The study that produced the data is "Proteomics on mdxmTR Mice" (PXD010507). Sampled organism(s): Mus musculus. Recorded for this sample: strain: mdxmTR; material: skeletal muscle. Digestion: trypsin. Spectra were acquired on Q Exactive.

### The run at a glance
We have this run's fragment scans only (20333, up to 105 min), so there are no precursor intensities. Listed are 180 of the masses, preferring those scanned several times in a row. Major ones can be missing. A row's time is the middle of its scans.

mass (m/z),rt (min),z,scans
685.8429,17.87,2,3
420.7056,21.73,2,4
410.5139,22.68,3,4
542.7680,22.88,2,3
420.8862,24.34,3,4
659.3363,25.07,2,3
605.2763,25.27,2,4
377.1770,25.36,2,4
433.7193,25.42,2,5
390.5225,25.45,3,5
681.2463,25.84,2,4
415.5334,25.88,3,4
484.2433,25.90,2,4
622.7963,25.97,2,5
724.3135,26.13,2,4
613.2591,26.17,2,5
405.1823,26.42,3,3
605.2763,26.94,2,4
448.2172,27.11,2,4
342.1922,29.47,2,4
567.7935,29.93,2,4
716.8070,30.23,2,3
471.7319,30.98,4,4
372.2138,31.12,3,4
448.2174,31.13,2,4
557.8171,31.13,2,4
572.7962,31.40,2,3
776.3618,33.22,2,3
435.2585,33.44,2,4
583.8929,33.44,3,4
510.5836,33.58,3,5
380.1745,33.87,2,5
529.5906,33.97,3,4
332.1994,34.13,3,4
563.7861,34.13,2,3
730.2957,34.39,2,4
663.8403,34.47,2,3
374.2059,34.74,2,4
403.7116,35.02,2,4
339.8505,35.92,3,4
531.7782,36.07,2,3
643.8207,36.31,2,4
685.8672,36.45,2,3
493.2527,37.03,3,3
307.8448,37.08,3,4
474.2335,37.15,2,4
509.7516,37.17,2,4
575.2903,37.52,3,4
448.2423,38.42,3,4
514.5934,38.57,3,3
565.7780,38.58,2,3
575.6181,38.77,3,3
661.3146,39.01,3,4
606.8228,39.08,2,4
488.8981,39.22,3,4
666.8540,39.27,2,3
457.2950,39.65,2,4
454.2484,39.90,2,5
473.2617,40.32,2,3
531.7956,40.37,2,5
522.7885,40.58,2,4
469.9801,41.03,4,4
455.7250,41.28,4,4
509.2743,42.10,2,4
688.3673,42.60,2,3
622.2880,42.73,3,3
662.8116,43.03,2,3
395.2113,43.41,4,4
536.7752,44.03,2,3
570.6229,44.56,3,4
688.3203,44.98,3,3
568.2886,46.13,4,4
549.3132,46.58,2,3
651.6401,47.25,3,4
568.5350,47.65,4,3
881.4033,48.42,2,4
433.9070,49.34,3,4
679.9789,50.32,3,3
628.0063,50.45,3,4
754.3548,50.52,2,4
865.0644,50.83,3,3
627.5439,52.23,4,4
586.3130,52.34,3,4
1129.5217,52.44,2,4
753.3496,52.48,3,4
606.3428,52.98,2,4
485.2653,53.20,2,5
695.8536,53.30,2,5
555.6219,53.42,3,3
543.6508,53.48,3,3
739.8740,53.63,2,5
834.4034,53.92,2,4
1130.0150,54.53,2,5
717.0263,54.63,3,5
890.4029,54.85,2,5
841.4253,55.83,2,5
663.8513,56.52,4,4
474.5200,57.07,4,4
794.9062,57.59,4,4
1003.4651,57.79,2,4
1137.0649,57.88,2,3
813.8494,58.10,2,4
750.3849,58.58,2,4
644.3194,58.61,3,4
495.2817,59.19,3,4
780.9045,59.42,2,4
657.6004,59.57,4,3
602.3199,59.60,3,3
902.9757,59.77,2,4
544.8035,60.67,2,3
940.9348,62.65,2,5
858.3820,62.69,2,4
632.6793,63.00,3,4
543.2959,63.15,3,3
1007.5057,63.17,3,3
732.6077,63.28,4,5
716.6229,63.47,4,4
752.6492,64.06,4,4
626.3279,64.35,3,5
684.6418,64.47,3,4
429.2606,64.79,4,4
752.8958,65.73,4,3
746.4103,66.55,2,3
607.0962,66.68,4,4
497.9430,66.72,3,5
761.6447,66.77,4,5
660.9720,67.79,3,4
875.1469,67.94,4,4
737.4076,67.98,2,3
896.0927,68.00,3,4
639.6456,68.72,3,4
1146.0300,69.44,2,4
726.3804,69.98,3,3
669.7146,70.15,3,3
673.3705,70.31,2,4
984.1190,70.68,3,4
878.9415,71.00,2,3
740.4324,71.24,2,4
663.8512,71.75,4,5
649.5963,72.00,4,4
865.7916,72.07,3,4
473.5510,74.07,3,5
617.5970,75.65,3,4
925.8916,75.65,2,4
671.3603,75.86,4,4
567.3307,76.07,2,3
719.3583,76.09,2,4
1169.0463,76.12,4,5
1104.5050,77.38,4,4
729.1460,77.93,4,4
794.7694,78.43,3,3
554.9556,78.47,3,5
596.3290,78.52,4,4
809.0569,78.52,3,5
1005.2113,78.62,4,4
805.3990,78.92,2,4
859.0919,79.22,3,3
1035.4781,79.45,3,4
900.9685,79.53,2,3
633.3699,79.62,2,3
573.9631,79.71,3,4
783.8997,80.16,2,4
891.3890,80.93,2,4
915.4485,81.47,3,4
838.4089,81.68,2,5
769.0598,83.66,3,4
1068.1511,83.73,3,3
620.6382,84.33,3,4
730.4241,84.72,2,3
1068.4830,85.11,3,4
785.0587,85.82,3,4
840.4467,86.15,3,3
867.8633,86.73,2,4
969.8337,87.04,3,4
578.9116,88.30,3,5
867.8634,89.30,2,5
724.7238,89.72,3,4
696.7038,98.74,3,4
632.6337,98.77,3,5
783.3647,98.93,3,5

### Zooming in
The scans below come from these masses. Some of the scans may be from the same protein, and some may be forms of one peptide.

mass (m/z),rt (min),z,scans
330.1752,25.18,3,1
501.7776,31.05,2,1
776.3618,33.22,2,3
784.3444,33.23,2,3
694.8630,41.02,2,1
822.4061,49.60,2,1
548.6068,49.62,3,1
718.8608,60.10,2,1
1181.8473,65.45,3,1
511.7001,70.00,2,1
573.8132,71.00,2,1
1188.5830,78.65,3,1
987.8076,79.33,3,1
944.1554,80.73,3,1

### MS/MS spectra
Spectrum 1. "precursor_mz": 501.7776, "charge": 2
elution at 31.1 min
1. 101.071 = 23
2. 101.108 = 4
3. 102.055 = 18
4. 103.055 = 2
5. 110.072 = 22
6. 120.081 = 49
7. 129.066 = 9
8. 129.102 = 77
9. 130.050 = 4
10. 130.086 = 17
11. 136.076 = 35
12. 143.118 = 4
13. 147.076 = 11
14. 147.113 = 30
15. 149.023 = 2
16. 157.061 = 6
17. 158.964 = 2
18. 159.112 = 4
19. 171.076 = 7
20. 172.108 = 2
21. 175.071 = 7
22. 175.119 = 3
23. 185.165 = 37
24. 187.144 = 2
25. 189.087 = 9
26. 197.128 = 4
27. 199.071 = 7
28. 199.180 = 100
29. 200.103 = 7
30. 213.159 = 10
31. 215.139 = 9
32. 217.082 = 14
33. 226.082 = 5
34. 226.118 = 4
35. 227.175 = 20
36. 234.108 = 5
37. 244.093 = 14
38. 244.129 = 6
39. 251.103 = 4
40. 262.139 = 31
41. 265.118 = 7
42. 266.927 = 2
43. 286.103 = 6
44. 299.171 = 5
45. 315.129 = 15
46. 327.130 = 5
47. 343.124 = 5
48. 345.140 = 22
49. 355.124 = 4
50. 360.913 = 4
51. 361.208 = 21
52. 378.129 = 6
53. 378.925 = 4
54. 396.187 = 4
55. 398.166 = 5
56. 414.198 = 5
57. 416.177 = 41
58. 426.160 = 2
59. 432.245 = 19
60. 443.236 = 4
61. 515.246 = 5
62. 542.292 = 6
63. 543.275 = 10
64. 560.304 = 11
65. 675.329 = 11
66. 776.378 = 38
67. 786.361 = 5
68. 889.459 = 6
What each peak is: y1 +K (147.11); y2 +D (262.14); y3 +V (361.21); y4 +A (432.25); y5 +Q (560.30); y6 +D (675.33); y7 +T (776.38); y8 +L (889.46); b2 +LL (227.18); y1-H2O (129.10); y1-NH3 (130.09); y2-H2O (244.13); y5-H2O (542.29); y5-NH3 (543.28); a2 (199.18); internal QAV (299.17); internal DQA (315.13); internal TDQ-H2O (327.13); internal TDQ (345.14); internal DQAV (414.20); internal TDQA (416.18); imm. Q (101.07); imm. K (101.11)
Rank 1: LLTDQAVDK
ID confidence: very high, 99%

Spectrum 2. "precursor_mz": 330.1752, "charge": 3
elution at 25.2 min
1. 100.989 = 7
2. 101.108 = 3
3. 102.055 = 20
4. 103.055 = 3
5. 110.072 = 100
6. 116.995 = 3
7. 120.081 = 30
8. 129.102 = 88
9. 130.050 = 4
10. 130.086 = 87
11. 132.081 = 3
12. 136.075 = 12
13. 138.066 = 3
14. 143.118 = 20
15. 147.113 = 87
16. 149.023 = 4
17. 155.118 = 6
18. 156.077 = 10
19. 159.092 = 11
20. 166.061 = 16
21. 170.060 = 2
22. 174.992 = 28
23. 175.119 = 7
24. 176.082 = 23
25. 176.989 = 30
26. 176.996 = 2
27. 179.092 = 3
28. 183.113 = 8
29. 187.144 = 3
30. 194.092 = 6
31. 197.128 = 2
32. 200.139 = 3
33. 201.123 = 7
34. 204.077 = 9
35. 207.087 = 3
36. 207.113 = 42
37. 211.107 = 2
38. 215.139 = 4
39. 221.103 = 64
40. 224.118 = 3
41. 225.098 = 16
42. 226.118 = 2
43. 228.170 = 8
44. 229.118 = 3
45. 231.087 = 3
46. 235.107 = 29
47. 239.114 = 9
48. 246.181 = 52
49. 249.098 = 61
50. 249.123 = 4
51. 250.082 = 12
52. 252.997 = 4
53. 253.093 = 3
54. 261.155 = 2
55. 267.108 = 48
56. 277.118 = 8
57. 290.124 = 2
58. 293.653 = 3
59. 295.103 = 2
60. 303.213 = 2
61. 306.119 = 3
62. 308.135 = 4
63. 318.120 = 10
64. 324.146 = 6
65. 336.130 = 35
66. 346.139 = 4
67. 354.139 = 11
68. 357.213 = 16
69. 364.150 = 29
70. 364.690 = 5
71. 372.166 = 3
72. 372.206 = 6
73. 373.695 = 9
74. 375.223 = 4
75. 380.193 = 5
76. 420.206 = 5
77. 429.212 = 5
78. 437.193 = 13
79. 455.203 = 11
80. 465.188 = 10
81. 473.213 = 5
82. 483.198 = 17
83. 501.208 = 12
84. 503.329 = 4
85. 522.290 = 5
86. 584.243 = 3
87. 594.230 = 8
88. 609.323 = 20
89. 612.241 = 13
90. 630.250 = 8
What each peak is: y1 +K (147.11); y2 +V (246.18); y3 +E (375.22); y4 +F (522.29); y5 +S (609.32); y6²⁺ +H (373.70); b3 +IEH (380.19); y1-H2O (129.10); y1-NH3 (130.09); y2-H2O (228.17); y3-H2O (357.21); y6-H2O²⁺ (364.69); y7-H2O²⁺ (429.21); a2 (215.14); internal EHS-H2O (336.13); internal SFE-H2O (346.14); internal EHS (354.14); internal SFE (364.15); internal HSF (372.17); internal EHSF (501.21); imm. K (101.11); imm. E (102.06); imm. H (110.07); imm. F (120.08)
Rank 1: IEHSFEVK
ID confidence: very high, 99%

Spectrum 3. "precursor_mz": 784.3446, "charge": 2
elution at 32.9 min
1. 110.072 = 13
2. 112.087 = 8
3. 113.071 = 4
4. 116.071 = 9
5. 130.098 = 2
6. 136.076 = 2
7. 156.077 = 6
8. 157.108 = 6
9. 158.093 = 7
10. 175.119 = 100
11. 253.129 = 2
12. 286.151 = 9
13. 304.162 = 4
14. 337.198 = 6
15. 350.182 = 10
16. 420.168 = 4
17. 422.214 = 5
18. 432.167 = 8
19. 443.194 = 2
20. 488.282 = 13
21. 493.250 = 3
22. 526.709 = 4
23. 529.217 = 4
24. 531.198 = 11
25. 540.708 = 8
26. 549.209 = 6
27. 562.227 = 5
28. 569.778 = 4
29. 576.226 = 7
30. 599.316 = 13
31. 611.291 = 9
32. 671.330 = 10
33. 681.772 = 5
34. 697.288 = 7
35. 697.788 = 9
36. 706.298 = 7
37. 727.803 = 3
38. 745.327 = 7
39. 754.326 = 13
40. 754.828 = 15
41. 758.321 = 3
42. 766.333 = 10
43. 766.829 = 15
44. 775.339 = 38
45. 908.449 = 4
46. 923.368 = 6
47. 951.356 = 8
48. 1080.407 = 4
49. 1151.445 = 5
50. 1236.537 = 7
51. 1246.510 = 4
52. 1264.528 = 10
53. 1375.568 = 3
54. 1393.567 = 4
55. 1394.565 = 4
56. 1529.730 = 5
What each peak is: y1 +R (175.12); y2 +E (304.16); y4 +AL (488.28); y8 (908.45); y14²⁺ (727.80); b5 (422.21); b6 +A (493.25); b10 (951.36); b11 +E (1080.41); b11²⁺ (540.71); b12 +A (1151.45); b12²⁺ (576.23); b13 +L (1264.53); b14 +E (1393.57); b14²⁺ (697.29); y1-H2O (157.11); y1-NH3 (158.09); y2-H2O (286.15); y5-H2O (599.32); y6-NH3 (671.33); y9-H2O²⁺ (529.22); b13-H2O (1246.51); b14-H2O (1375.57); a10 (923.37); a13 (1236.54); precursor-H2O²⁺ (775.34); imm. H (110.07); imm. R-NH3 (112.09); imm. Y (136.08); b14²⁺ M+1 (697.79); b14 M+1 (1394.57)
Rank 1: IGGHGAEYGAEALER and a calcium ion in place of two protons (+37.947 Da), position not fixed by the fragments
ID confidence: high, 90%

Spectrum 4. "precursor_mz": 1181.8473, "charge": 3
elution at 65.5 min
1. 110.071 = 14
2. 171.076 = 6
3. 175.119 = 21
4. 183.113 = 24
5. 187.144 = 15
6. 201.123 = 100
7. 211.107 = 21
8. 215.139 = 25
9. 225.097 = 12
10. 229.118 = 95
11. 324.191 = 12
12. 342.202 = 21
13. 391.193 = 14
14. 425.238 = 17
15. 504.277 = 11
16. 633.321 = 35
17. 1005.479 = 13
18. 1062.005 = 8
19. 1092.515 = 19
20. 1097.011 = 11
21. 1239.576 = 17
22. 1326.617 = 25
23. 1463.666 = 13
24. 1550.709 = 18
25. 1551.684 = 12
What each peak is: y1 +R (175.12); y3 +SE (391.19); y4 +L (504.28); y5 +E (633.32); y9 (1005.48); y10 +S (1092.52); y11 +F (1239.58); y12 +S (1326.62); y13 +H (1463.67); y14 +S (1550.71); y20²⁺ (1097.01); b2 +EV (229.12); b3 +I (342.20); b2-H2O (211.11); b3-H2O (324.19); b4-H2O (425.24); a2 (201.12); internal IT-CO (187.14); internal IT (215.14); internal SH (225.10); imm. H (110.07)
Rank 1: EVITSDDGSDC[+57.0215]GDATELDISHSFSGSLDELSER
ID confidence: high, 90%

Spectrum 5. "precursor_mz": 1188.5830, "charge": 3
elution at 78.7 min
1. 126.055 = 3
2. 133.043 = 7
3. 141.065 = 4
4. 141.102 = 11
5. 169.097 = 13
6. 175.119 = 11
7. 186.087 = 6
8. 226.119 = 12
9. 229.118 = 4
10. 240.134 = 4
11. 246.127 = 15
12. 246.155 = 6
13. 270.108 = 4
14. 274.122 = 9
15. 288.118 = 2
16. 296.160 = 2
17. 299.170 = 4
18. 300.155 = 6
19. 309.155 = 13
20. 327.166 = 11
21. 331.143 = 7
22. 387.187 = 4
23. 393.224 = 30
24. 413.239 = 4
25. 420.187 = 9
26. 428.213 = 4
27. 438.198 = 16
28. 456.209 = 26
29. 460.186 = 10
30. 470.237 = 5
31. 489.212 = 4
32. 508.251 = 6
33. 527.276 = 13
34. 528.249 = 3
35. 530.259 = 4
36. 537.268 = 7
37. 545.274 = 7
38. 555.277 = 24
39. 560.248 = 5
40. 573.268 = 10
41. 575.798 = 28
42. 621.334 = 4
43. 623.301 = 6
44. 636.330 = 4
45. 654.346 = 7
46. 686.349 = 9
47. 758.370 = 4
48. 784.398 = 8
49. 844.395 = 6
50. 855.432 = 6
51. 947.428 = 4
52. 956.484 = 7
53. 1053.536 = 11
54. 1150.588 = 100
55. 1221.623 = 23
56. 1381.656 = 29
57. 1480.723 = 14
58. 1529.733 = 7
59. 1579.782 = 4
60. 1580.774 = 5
What each peak is: y1 +R (175.12); y2 +A (246.16); y3 +F (393.22); y4 +D (508.25); y5 +I (621.33); y6 +Y (784.40); y7 +A (855.43); y8 +T (956.48); y9 +P (1053.54); y9²⁺ (527.28); y10 +P (1150.59); y10²⁺ (575.80); y11 +A (1221.62); y12 +C[+57.0215] (1381.66); y13 +V (1480.72); y14 +V (1579.78); b2 +C[+57.0215]L (274.12); b3 +G (331.14); b4 +E (460.19); b5 +L (573.27); b6 +I (686.35); b8 +C[+57.0215]T (947.43); b14 (1529.73); a1 (133.04); a2 (246.13); a5 (545.27); internal PA-CO (141.10); internal PA (169.10); internal NA (186.09); internal PAG (226.12); internal EV (229.12); internal GTE-H2O (270.11); internal GTE (288.12); internal PPT (296.16); internal LNA (299.17); internal LGE (300.16); internal PAGT (327.17); internal GTEV (387.19); internal LGEL (413.24); internal PAGTE (456.21); internal C[+57.0215]TLN (489.21); internal PPTAY (530.26); internal PAGTEV (555.28); y14 M+1 (1580.77)
Rank 1: C[+57.0215]LGELIC[+57.0215]TLNAANVPAGTEVVC[+57.0215]APPTAYIDFAR
ID confidence: very high, 99%

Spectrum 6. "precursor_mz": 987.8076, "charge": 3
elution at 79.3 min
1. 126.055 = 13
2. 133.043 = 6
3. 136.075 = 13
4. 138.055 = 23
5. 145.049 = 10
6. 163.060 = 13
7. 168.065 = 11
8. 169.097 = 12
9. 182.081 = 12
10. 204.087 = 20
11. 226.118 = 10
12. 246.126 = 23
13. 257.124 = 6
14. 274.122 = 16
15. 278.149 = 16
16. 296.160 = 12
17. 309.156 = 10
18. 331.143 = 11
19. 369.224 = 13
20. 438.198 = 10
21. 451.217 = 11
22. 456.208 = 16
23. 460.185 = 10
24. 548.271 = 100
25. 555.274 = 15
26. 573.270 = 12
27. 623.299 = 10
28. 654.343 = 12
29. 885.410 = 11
Against scan 5, the neutral mass is about 602.33 Da lighter. Recurring here: that scan's b2, b3, b4 and b5. Shifted by that mass: scan 5's y9 to 451.22 (y4 here), y10 to 548.27 (y5 here).
What each peak is: y1 +Y (182.08); y4 +PTA (451.22); y5 +P (548.27); b2 +C[+57.0215]L (274.12); b3 +G (331.14); b4 +E (460.19); b5 +L (573.27); a1 (133.04); a2 (246.13); internal PA (169.10); internal PAG (226.12); internal NAA (257.12); internal PPT-H2O (278.15); internal PPT (296.16); internal PAGTE (456.21); internal PAGTEV (555.27); imm. Y (136.08)
Rank 1: C[+57.0215]LGELIC[+57.0215]TLNAANVPAGTEVVC[+57.0215]APPTAY
ID confidence: high, 90%

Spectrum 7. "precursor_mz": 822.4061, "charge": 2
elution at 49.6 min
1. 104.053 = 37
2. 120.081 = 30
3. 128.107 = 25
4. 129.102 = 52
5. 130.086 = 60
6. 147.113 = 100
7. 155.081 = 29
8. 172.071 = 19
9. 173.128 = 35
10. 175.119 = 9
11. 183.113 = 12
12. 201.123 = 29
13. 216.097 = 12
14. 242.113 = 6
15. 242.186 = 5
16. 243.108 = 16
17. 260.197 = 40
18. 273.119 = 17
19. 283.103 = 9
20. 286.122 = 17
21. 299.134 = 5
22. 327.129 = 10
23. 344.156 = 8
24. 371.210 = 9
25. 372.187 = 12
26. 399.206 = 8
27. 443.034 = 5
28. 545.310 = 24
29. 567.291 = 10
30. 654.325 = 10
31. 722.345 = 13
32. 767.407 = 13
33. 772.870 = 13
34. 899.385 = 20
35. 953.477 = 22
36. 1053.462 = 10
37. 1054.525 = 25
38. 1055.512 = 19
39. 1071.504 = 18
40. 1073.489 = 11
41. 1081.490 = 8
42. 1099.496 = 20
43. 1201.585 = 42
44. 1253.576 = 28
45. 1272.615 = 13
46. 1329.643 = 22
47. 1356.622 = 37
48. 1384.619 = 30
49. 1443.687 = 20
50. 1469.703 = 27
What each peak is: y1 +K (147.11); y2 +I (260.20); y5 +PGM (545.31); y9 (953.48); y10 +T (1054.53); y11 +F (1201.59); y12 +A (1272.62); y13 +G (1329.64); y14 +N (1443.69); y14²⁺ (722.35); y15²⁺ +T (772.87); b2 +VT (201.12); b4 +NG (372.19); b9 (899.39); b11 +IS (1099.50); b13 +PG (1253.58); b14 +M (1384.62); y1-H2O (129.10); y1-NH3 (130.09); y2-H2O (242.19); b2-H2O (183.11); b11-H2O (1081.49); a2 (173.13); a11 (1071.50); a14 (1356.62); internal PG (155.08); internal NG (172.07); internal TN (216.10); internal SPG (242.11); internal NGA (243.11); internal TNG (273.12); internal PGM (286.12); internal TNGA (344.16); internal PGMI (399.21); imm. M (104.05); imm. F (120.08)
Rank 1: VTNGAFTGEISPGMIK with a sodium ion in place of a proton (+21.982 Da) (unlocalised)
ID confidence: high, 90%

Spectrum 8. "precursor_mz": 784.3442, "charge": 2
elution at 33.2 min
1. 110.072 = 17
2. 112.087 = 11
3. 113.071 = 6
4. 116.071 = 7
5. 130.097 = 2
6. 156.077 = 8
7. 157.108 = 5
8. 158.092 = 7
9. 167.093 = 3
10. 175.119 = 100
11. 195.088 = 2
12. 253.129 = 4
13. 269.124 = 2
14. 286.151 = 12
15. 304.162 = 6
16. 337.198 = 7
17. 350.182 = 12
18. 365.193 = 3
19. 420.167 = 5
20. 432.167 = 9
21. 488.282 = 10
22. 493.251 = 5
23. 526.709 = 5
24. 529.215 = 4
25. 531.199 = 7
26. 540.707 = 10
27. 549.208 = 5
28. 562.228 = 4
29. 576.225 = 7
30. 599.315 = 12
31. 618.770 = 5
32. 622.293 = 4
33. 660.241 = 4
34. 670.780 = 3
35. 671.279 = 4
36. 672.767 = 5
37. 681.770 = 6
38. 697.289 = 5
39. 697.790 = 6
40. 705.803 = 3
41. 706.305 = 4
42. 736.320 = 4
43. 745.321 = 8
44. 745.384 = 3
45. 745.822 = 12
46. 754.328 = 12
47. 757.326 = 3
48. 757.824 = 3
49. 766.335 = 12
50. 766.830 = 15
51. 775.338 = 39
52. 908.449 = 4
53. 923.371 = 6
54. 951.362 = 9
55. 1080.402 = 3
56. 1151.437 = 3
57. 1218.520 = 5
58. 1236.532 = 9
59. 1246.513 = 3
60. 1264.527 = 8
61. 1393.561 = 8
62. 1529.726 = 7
Same precursor as scan 3 and at about the same time. Shared peaks include scan 3's b12²⁺, b13, b14, b14²⁺, y1, y2, y4 and y8.
What each peak is: y1 +R (175.12); y2 +E (304.16); y4 +AL (488.28); y7 +GAE (745.38); y8 +Y (908.45); y12²⁺ (670.78); b4 (365.19); b6 +GA (493.25); b7 +E[+37.9469] (660.24); b10 +YGA (951.36); b11 +E (1080.40); b11²⁺ (540.71); b12 +A (1151.44); b12²⁺ (576.23); b13 +L (1264.53); b14 +E (1393.56); b14²⁺ (697.29); y1-H2O (157.11); y1-NH3 (158.09); y2-H2O (286.15); y5-H2O (599.32); y9-H2O²⁺ (529.22); b13-H2O (1246.51); a4 (337.20); a10 (923.37); a13 (1236.53); precursor-H2O²⁺ (775.34); internal GH-CO (167.09); internal GH (195.09); imm. H (110.07); imm. R-NH3 (112.09); y12²⁺ M+1 (671.28); b14²⁺ M+1 (697.79)
Rank 1: IGGHGAEYGAEALER, carrying a calcium ion in place of two protons (+37.947 Da) at an undetermined site
ID confidence: high, 90%

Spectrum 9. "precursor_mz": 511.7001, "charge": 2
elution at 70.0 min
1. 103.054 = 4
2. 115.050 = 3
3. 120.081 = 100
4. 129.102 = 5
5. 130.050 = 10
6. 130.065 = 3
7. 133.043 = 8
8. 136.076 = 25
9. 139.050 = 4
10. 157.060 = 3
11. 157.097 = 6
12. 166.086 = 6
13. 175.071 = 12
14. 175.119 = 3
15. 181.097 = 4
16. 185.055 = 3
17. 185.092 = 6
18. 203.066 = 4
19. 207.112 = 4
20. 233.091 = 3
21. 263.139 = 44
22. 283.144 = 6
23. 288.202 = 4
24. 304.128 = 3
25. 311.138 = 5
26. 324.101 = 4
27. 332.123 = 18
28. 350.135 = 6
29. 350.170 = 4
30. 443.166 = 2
What each peak is: y1 +F (166.09); y2 +P (263.14); y3 +S (350.17); b2 +DS (203.07); b3 +F (350.14); b2-H2O (185.06); b3-H2O (332.12); a2 (175.07); internal SP-CO (157.10); internal SP (185.09); internal FY-CO (283.14); internal FY (311.14); internal YC[+57.0215] (324.10); imm. F (120.08); imm. C(cam) (133.04); imm. Y (136.08)
Rank 1: DSFYC[+57.0215]SPF
ID confidence: very high, 98%

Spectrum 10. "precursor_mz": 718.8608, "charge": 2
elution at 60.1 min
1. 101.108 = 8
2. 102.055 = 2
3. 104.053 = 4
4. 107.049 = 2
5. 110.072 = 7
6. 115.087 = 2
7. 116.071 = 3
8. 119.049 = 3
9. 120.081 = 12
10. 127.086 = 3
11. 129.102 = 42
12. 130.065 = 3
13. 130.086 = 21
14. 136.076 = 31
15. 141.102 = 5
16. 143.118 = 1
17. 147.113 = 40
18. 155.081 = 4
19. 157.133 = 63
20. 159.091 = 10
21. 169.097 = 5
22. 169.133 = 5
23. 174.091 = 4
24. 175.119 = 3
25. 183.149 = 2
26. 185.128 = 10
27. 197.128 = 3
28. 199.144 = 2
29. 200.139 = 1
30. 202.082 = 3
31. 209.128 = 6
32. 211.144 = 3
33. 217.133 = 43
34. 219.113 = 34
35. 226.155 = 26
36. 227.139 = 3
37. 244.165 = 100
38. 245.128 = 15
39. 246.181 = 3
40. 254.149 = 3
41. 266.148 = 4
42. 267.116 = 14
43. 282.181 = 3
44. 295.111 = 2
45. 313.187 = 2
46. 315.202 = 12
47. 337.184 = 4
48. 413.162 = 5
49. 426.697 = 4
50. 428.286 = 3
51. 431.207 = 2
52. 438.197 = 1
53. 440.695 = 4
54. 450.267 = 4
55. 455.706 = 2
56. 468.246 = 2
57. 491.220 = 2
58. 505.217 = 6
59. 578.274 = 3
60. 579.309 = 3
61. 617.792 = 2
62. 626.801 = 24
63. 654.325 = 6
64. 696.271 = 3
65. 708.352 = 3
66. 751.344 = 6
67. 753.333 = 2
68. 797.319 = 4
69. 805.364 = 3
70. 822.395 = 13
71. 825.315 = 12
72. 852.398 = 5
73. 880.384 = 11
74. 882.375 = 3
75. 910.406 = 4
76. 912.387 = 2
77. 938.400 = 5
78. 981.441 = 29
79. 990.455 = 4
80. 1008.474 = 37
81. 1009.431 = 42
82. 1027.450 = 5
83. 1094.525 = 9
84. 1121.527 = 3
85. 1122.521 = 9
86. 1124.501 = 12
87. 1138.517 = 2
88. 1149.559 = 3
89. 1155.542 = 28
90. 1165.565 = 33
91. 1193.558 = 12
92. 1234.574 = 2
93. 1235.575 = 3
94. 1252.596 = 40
What each peak is: y1 +K (147.11); y2 +P (244.17); y3 +A (315.20); b8 (1008.47); b9 +N (1122.52); b10 +A (1193.56); y1-H2O (129.10); y1-NH3 (130.09); y2-H2O (226.16); y2-NH3 (227.14); a9 (1094.53); a10 (1165.57); imm. K (101.11); imm. E (102.06); imm. F (120.08); imm. Y (136.08)
Rank 1: TFYKQENPNAPK
ID confidence: moderate, 75%

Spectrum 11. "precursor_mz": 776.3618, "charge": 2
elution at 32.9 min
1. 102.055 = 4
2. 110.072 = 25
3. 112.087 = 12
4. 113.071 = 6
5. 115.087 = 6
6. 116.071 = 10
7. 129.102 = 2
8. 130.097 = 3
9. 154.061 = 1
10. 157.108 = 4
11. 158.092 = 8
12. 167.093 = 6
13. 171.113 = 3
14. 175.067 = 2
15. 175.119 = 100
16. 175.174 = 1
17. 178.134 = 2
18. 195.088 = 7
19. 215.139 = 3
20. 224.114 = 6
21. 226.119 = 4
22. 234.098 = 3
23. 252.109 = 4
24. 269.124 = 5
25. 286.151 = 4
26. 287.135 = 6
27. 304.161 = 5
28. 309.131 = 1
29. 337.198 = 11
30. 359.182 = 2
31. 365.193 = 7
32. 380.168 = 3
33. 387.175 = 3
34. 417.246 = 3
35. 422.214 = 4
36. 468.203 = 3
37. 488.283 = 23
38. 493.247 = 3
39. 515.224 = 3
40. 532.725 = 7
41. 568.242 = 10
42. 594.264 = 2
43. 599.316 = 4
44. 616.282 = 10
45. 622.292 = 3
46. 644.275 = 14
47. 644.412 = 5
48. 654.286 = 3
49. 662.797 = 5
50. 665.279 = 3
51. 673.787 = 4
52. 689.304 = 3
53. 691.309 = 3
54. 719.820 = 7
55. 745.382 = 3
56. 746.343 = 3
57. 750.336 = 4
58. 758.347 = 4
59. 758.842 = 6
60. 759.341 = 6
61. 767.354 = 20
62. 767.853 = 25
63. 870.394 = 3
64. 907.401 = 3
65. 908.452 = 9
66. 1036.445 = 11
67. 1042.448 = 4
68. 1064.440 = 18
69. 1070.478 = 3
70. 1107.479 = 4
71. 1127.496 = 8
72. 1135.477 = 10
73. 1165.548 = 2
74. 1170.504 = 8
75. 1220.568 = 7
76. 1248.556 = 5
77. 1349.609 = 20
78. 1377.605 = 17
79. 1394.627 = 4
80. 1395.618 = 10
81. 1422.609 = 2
Relative to scan 8, the neutral mass is about 15.96 Da lighter. Recurring here: scan 8's b4, b6, y1, y2, y4, y7 and y8. Shifted by that mass, divided by the ion's charge: scan 8's b7 to 644.28, b11 to 1064.44, b11²⁺ to 532.73, b12 to 1135.48, b12²⁺ to 568.24.
What each peak is: y1 +R (175.12); y2 +E (304.16); y3 +L (417.25); y4 +A (488.28); y7 +GAE (745.38); y8 +Y (908.45); y11²⁺ +GAE[+21.9819] (594.26); y12²⁺ +H (662.80); y13²⁺ +G (691.31); y14²⁺ +G (719.82); b2 +IG (171.11); b4 +GH (365.19); b5 +G (422.21); b6 +A (493.25); b7 +E[+21.9819] (644.28); b10²⁺ +YGA (468.20); b11 +E (1064.44); b11²⁺ (532.73); b12 +A (1135.48); b12²⁺ (568.24); b13 +L (1248.56); b14 +E (1377.61); b14²⁺ (689.30); y1-H2O (157.11); y1-NH3 (158.09); y2-H2O (286.15); y2-NH3 (287.14); y5-H2O (599.32); y9-NH3 (1042.45); y11-NH3 (1170.50); y12-NH3²⁺ (654.29); a4 (337.20); a7 (616.28); a11 (1036.45); a12 (1107.48); a13 (1220.57); a14 (1349.61); precursor-H2O²⁺ (767.35); precursor-NH3²⁺ (767.85); internal GH-CO (167.09); internal GH (195.09); internal GGH (252.11); internal GGHG (309.13); imm. E (102.06); imm. H (110.07); imm. R-NH3 (112.09)
Rank 1: IGGHGAEYGAEALER with a sodium ion in place of a proton (+21.982 Da) (unlocalised)
ID confidence: high, 90%

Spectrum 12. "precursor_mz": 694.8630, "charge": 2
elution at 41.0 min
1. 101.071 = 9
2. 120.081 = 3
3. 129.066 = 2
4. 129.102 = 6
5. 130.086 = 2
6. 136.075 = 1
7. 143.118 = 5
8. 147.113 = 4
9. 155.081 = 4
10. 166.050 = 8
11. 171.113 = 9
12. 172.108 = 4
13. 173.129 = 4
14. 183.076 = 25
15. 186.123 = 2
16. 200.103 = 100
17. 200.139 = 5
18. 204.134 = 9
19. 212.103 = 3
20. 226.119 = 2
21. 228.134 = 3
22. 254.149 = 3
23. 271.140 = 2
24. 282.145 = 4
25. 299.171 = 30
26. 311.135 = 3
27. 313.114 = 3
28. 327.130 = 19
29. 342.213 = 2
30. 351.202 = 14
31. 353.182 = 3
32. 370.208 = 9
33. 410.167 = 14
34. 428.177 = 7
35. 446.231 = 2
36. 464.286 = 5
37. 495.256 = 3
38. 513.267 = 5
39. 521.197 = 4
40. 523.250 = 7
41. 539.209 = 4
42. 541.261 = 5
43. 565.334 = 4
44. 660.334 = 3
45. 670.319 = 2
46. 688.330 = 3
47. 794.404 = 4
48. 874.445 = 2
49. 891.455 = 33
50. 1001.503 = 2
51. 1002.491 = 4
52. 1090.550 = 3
What each peak is: y1 +K (147.11); y2 +G (204.13); y3 +F (351.20); y4 +I (464.29); y5 +T (565.33); y8 +GGD (794.40); y9 +P (891.46); y9²⁺ (446.23); y11 +AQ (1090.55); b2 +AQ (200.10); b3 +V (299.17); b4 +A (370.21); y1-H2O (129.10); y1-NH3 (130.09); y2-H2O (186.12); y10-H2O (1001.50); y10-NH3 (1002.49); b2-NH3 (183.08); b3-NH3 (282.15); b4-NH3 (353.18); a2 (172.11); a4 (342.21); internal VA-CO (143.12); internal PG (155.08); internal VA (171.11); internal QV-CO (200.14); internal PGG (212.10); internal QP (226.12); internal QV (228.13); internal PGGD (327.13); internal PGGDT (428.18); internal PGGDTI (541.26); imm. Q (101.07); imm. F (120.08)
Rank 1: AQVAQPGGDTIFGK
ID confidence: very high, 99%

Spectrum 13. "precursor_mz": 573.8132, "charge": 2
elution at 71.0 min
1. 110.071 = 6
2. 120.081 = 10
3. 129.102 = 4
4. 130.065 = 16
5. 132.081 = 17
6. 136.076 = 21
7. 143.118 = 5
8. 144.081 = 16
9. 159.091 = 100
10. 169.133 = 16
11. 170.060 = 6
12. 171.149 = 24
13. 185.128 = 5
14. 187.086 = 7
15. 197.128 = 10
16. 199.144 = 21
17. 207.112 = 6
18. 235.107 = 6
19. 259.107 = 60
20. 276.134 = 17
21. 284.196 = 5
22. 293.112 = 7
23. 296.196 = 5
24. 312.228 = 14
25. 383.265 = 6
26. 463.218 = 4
What each peak is: y2 +WA (276.13); b2 +VV (199.14); b3 +L (312.23); b4 +A (383.27); a2 (171.15); internal PV-CO (169.13); internal LA (185.13); internal PV (197.13); internal AY-CO (207.11); internal AY (235.11); internal VLA (284.20); internal YE (293.11); imm. Y (136.08); imm. W (159.09)
Rank 1: VVLAYEPVWA
ID confidence: moderate, 70%

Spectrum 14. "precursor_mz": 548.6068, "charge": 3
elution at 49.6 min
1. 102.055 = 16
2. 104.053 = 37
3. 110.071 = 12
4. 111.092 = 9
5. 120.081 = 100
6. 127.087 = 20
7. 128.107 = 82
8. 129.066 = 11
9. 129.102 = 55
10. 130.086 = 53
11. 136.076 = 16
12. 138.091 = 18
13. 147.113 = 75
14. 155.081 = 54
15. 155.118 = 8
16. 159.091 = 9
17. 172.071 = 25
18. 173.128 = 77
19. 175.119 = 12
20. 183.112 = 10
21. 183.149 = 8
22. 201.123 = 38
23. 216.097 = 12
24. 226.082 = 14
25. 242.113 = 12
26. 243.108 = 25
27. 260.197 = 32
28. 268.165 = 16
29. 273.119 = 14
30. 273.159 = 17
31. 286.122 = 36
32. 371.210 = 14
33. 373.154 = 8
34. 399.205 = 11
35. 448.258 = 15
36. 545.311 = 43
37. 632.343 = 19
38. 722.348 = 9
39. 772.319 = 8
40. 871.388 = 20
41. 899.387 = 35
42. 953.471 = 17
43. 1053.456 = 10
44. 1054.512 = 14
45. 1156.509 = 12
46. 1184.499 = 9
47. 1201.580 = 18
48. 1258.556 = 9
Same neutral mass as scan 7, at another charge and at about the same time. Shared peaks include scan 7's b9, y1, y2, y5, y9, y10, y11 and y14²⁺.
What each peak is: y1 +K (147.11); y2 +I (260.20); y4 +GM (448.26); y5 +P (545.31); y5²⁺ (273.16); y6 +S (632.34); y9 +GE[+21.9819]I (953.47); y10 +T (1054.51); y11 +F (1201.58); y14²⁺ +NGA (722.35); b2 +VT (201.12); b9 (899.39); y1-H2O (129.10); y1-NH3 (130.09); b2-H2O (183.11); a2 (173.13); a9 (871.39); internal PG-CO (127.09); internal GA (129.07); internal PG (155.08); internal NG (172.07); internal TN (216.10); internal SPG (242.11); internal NGA (243.11); internal TNG (273.12); internal PGM (286.12); internal SPGM (373.15); internal PGMI (399.21); imm. M (104.05); imm. F (120.08)
Rank 1: VTNGAFTGEISPGMIK + a sodium ion in place of a proton (+21.982 Da) (site open)
ID confidence: high, 90%

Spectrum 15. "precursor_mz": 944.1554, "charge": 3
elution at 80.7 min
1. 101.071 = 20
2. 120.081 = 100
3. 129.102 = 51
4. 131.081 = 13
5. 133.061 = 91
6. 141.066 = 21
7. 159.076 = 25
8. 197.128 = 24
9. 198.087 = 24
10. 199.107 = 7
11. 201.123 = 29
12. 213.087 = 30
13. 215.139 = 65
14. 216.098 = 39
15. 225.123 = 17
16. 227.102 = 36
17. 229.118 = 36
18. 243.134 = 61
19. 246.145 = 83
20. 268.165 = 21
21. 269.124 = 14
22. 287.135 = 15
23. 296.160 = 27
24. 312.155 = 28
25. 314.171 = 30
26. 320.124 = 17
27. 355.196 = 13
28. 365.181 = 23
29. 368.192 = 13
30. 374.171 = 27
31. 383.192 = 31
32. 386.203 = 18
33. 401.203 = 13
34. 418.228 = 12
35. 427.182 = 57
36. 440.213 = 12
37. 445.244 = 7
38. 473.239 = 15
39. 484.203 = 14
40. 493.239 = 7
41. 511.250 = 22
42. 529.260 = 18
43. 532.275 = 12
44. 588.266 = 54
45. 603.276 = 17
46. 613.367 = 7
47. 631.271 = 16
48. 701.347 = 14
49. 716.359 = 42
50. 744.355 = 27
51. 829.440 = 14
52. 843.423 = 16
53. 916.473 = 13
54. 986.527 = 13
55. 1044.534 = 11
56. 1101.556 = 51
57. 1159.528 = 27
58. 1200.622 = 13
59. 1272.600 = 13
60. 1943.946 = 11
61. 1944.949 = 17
What each peak is: y1 +N (133.06); y2 +I (246.15); b2 +EL (243.13); b3 +A (314.17); b4 +S (401.20); b5 +Q (529.26); b11 (1159.53); b12 +L (1272.60); y2-NH3 (229.12); b2-H2O (225.12); b3-H2O (296.16); b4-H2O (383.19); b5-H2O (511.25); a2 (215.14); internal GAS-H2O (198.09); internal GAS (216.10); internal ASQ-H2O (269.12); internal ASQ (287.14); internal PDV (312.16); internal DGF (320.12); internal KPE (355.20); internal PEF (374.17); internal PDVD (427.18); internal QPDV (440.21); internal PEFV (473.24); internal PDVDG (484.20); internal PEFVD (588.27); internal PDVDGF (631.27); internal PEFVDI (701.35); imm. Q (101.07); imm. F (120.08)
Rank 1: ELASQPDVDGFLVGGASLKPEFVDIIN
ID confidence: high, 90%

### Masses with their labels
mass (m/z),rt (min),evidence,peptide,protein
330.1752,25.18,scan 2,IEHSFEVK,Pzp
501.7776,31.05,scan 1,LLTDQAVDK,Pzp
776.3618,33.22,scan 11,IGGHGAEYGAEALER with a sodium ion in place of a proton (+21.982 Da) (unlocalised),Hba-a1
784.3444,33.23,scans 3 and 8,IGGHGAEYGAEALER with a calcium ion in place of two protons (+37.947 Da) (unlocalised),Hba-a1
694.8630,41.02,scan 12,AQVAQPGGDTIFGK,Hint1
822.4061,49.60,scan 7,VTNGAFTGEISPGMIK with a sodium ion in place of a proton (+21.982 Da); the site is not settled,Tpi1
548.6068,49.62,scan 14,"VTNGAFTGEISPGMIK, carrying a sodium ion in place of a proton (+21.982 Da) at an undetermined site",Tpi1
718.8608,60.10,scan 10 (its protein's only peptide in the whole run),TFYKQENPNAPK (uncertain),"Adat2, if the peptide is right (rests on one peptide)"
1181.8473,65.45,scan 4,EVITSDDGSDC[+57.0215]GDATELDISHSFSGSLDELSER,Fga
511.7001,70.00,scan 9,DSFYC[+57.0215]SPF,Pzp
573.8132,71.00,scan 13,VVLAYEPVWA (uncertain),"Tpi1, if the peptide is right"
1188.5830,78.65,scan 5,C[+57.0215]LGELIC[+57.0215]TLNAANVPAGTEVVC[+57.0215]APPTAYIDFAR,Tpi1
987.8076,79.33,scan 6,C[+57.0215]LGELIC[+57.0215]TLNAANVPAGTEVVC[+57.0215]APPTAY,Tpi1
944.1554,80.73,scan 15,ELASQPDVDGFLVGGASLKPEFVDIIN,Tpi1

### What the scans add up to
- Scans 1, 2 and 9: 3 peptides of Pregnancy zone protein (Pzp, Q61838). These scans cover residues 73-89 and 213-220 of its 1495 residues.
- Scans 5, 6, 7, 14 and 15: 4 peptides of Triosephosphate isomerase (Tpi1, P17751). These scans cover residues 21-53, 70-85 and 220-246 of its 249 residues. Scan 13 may belong here too.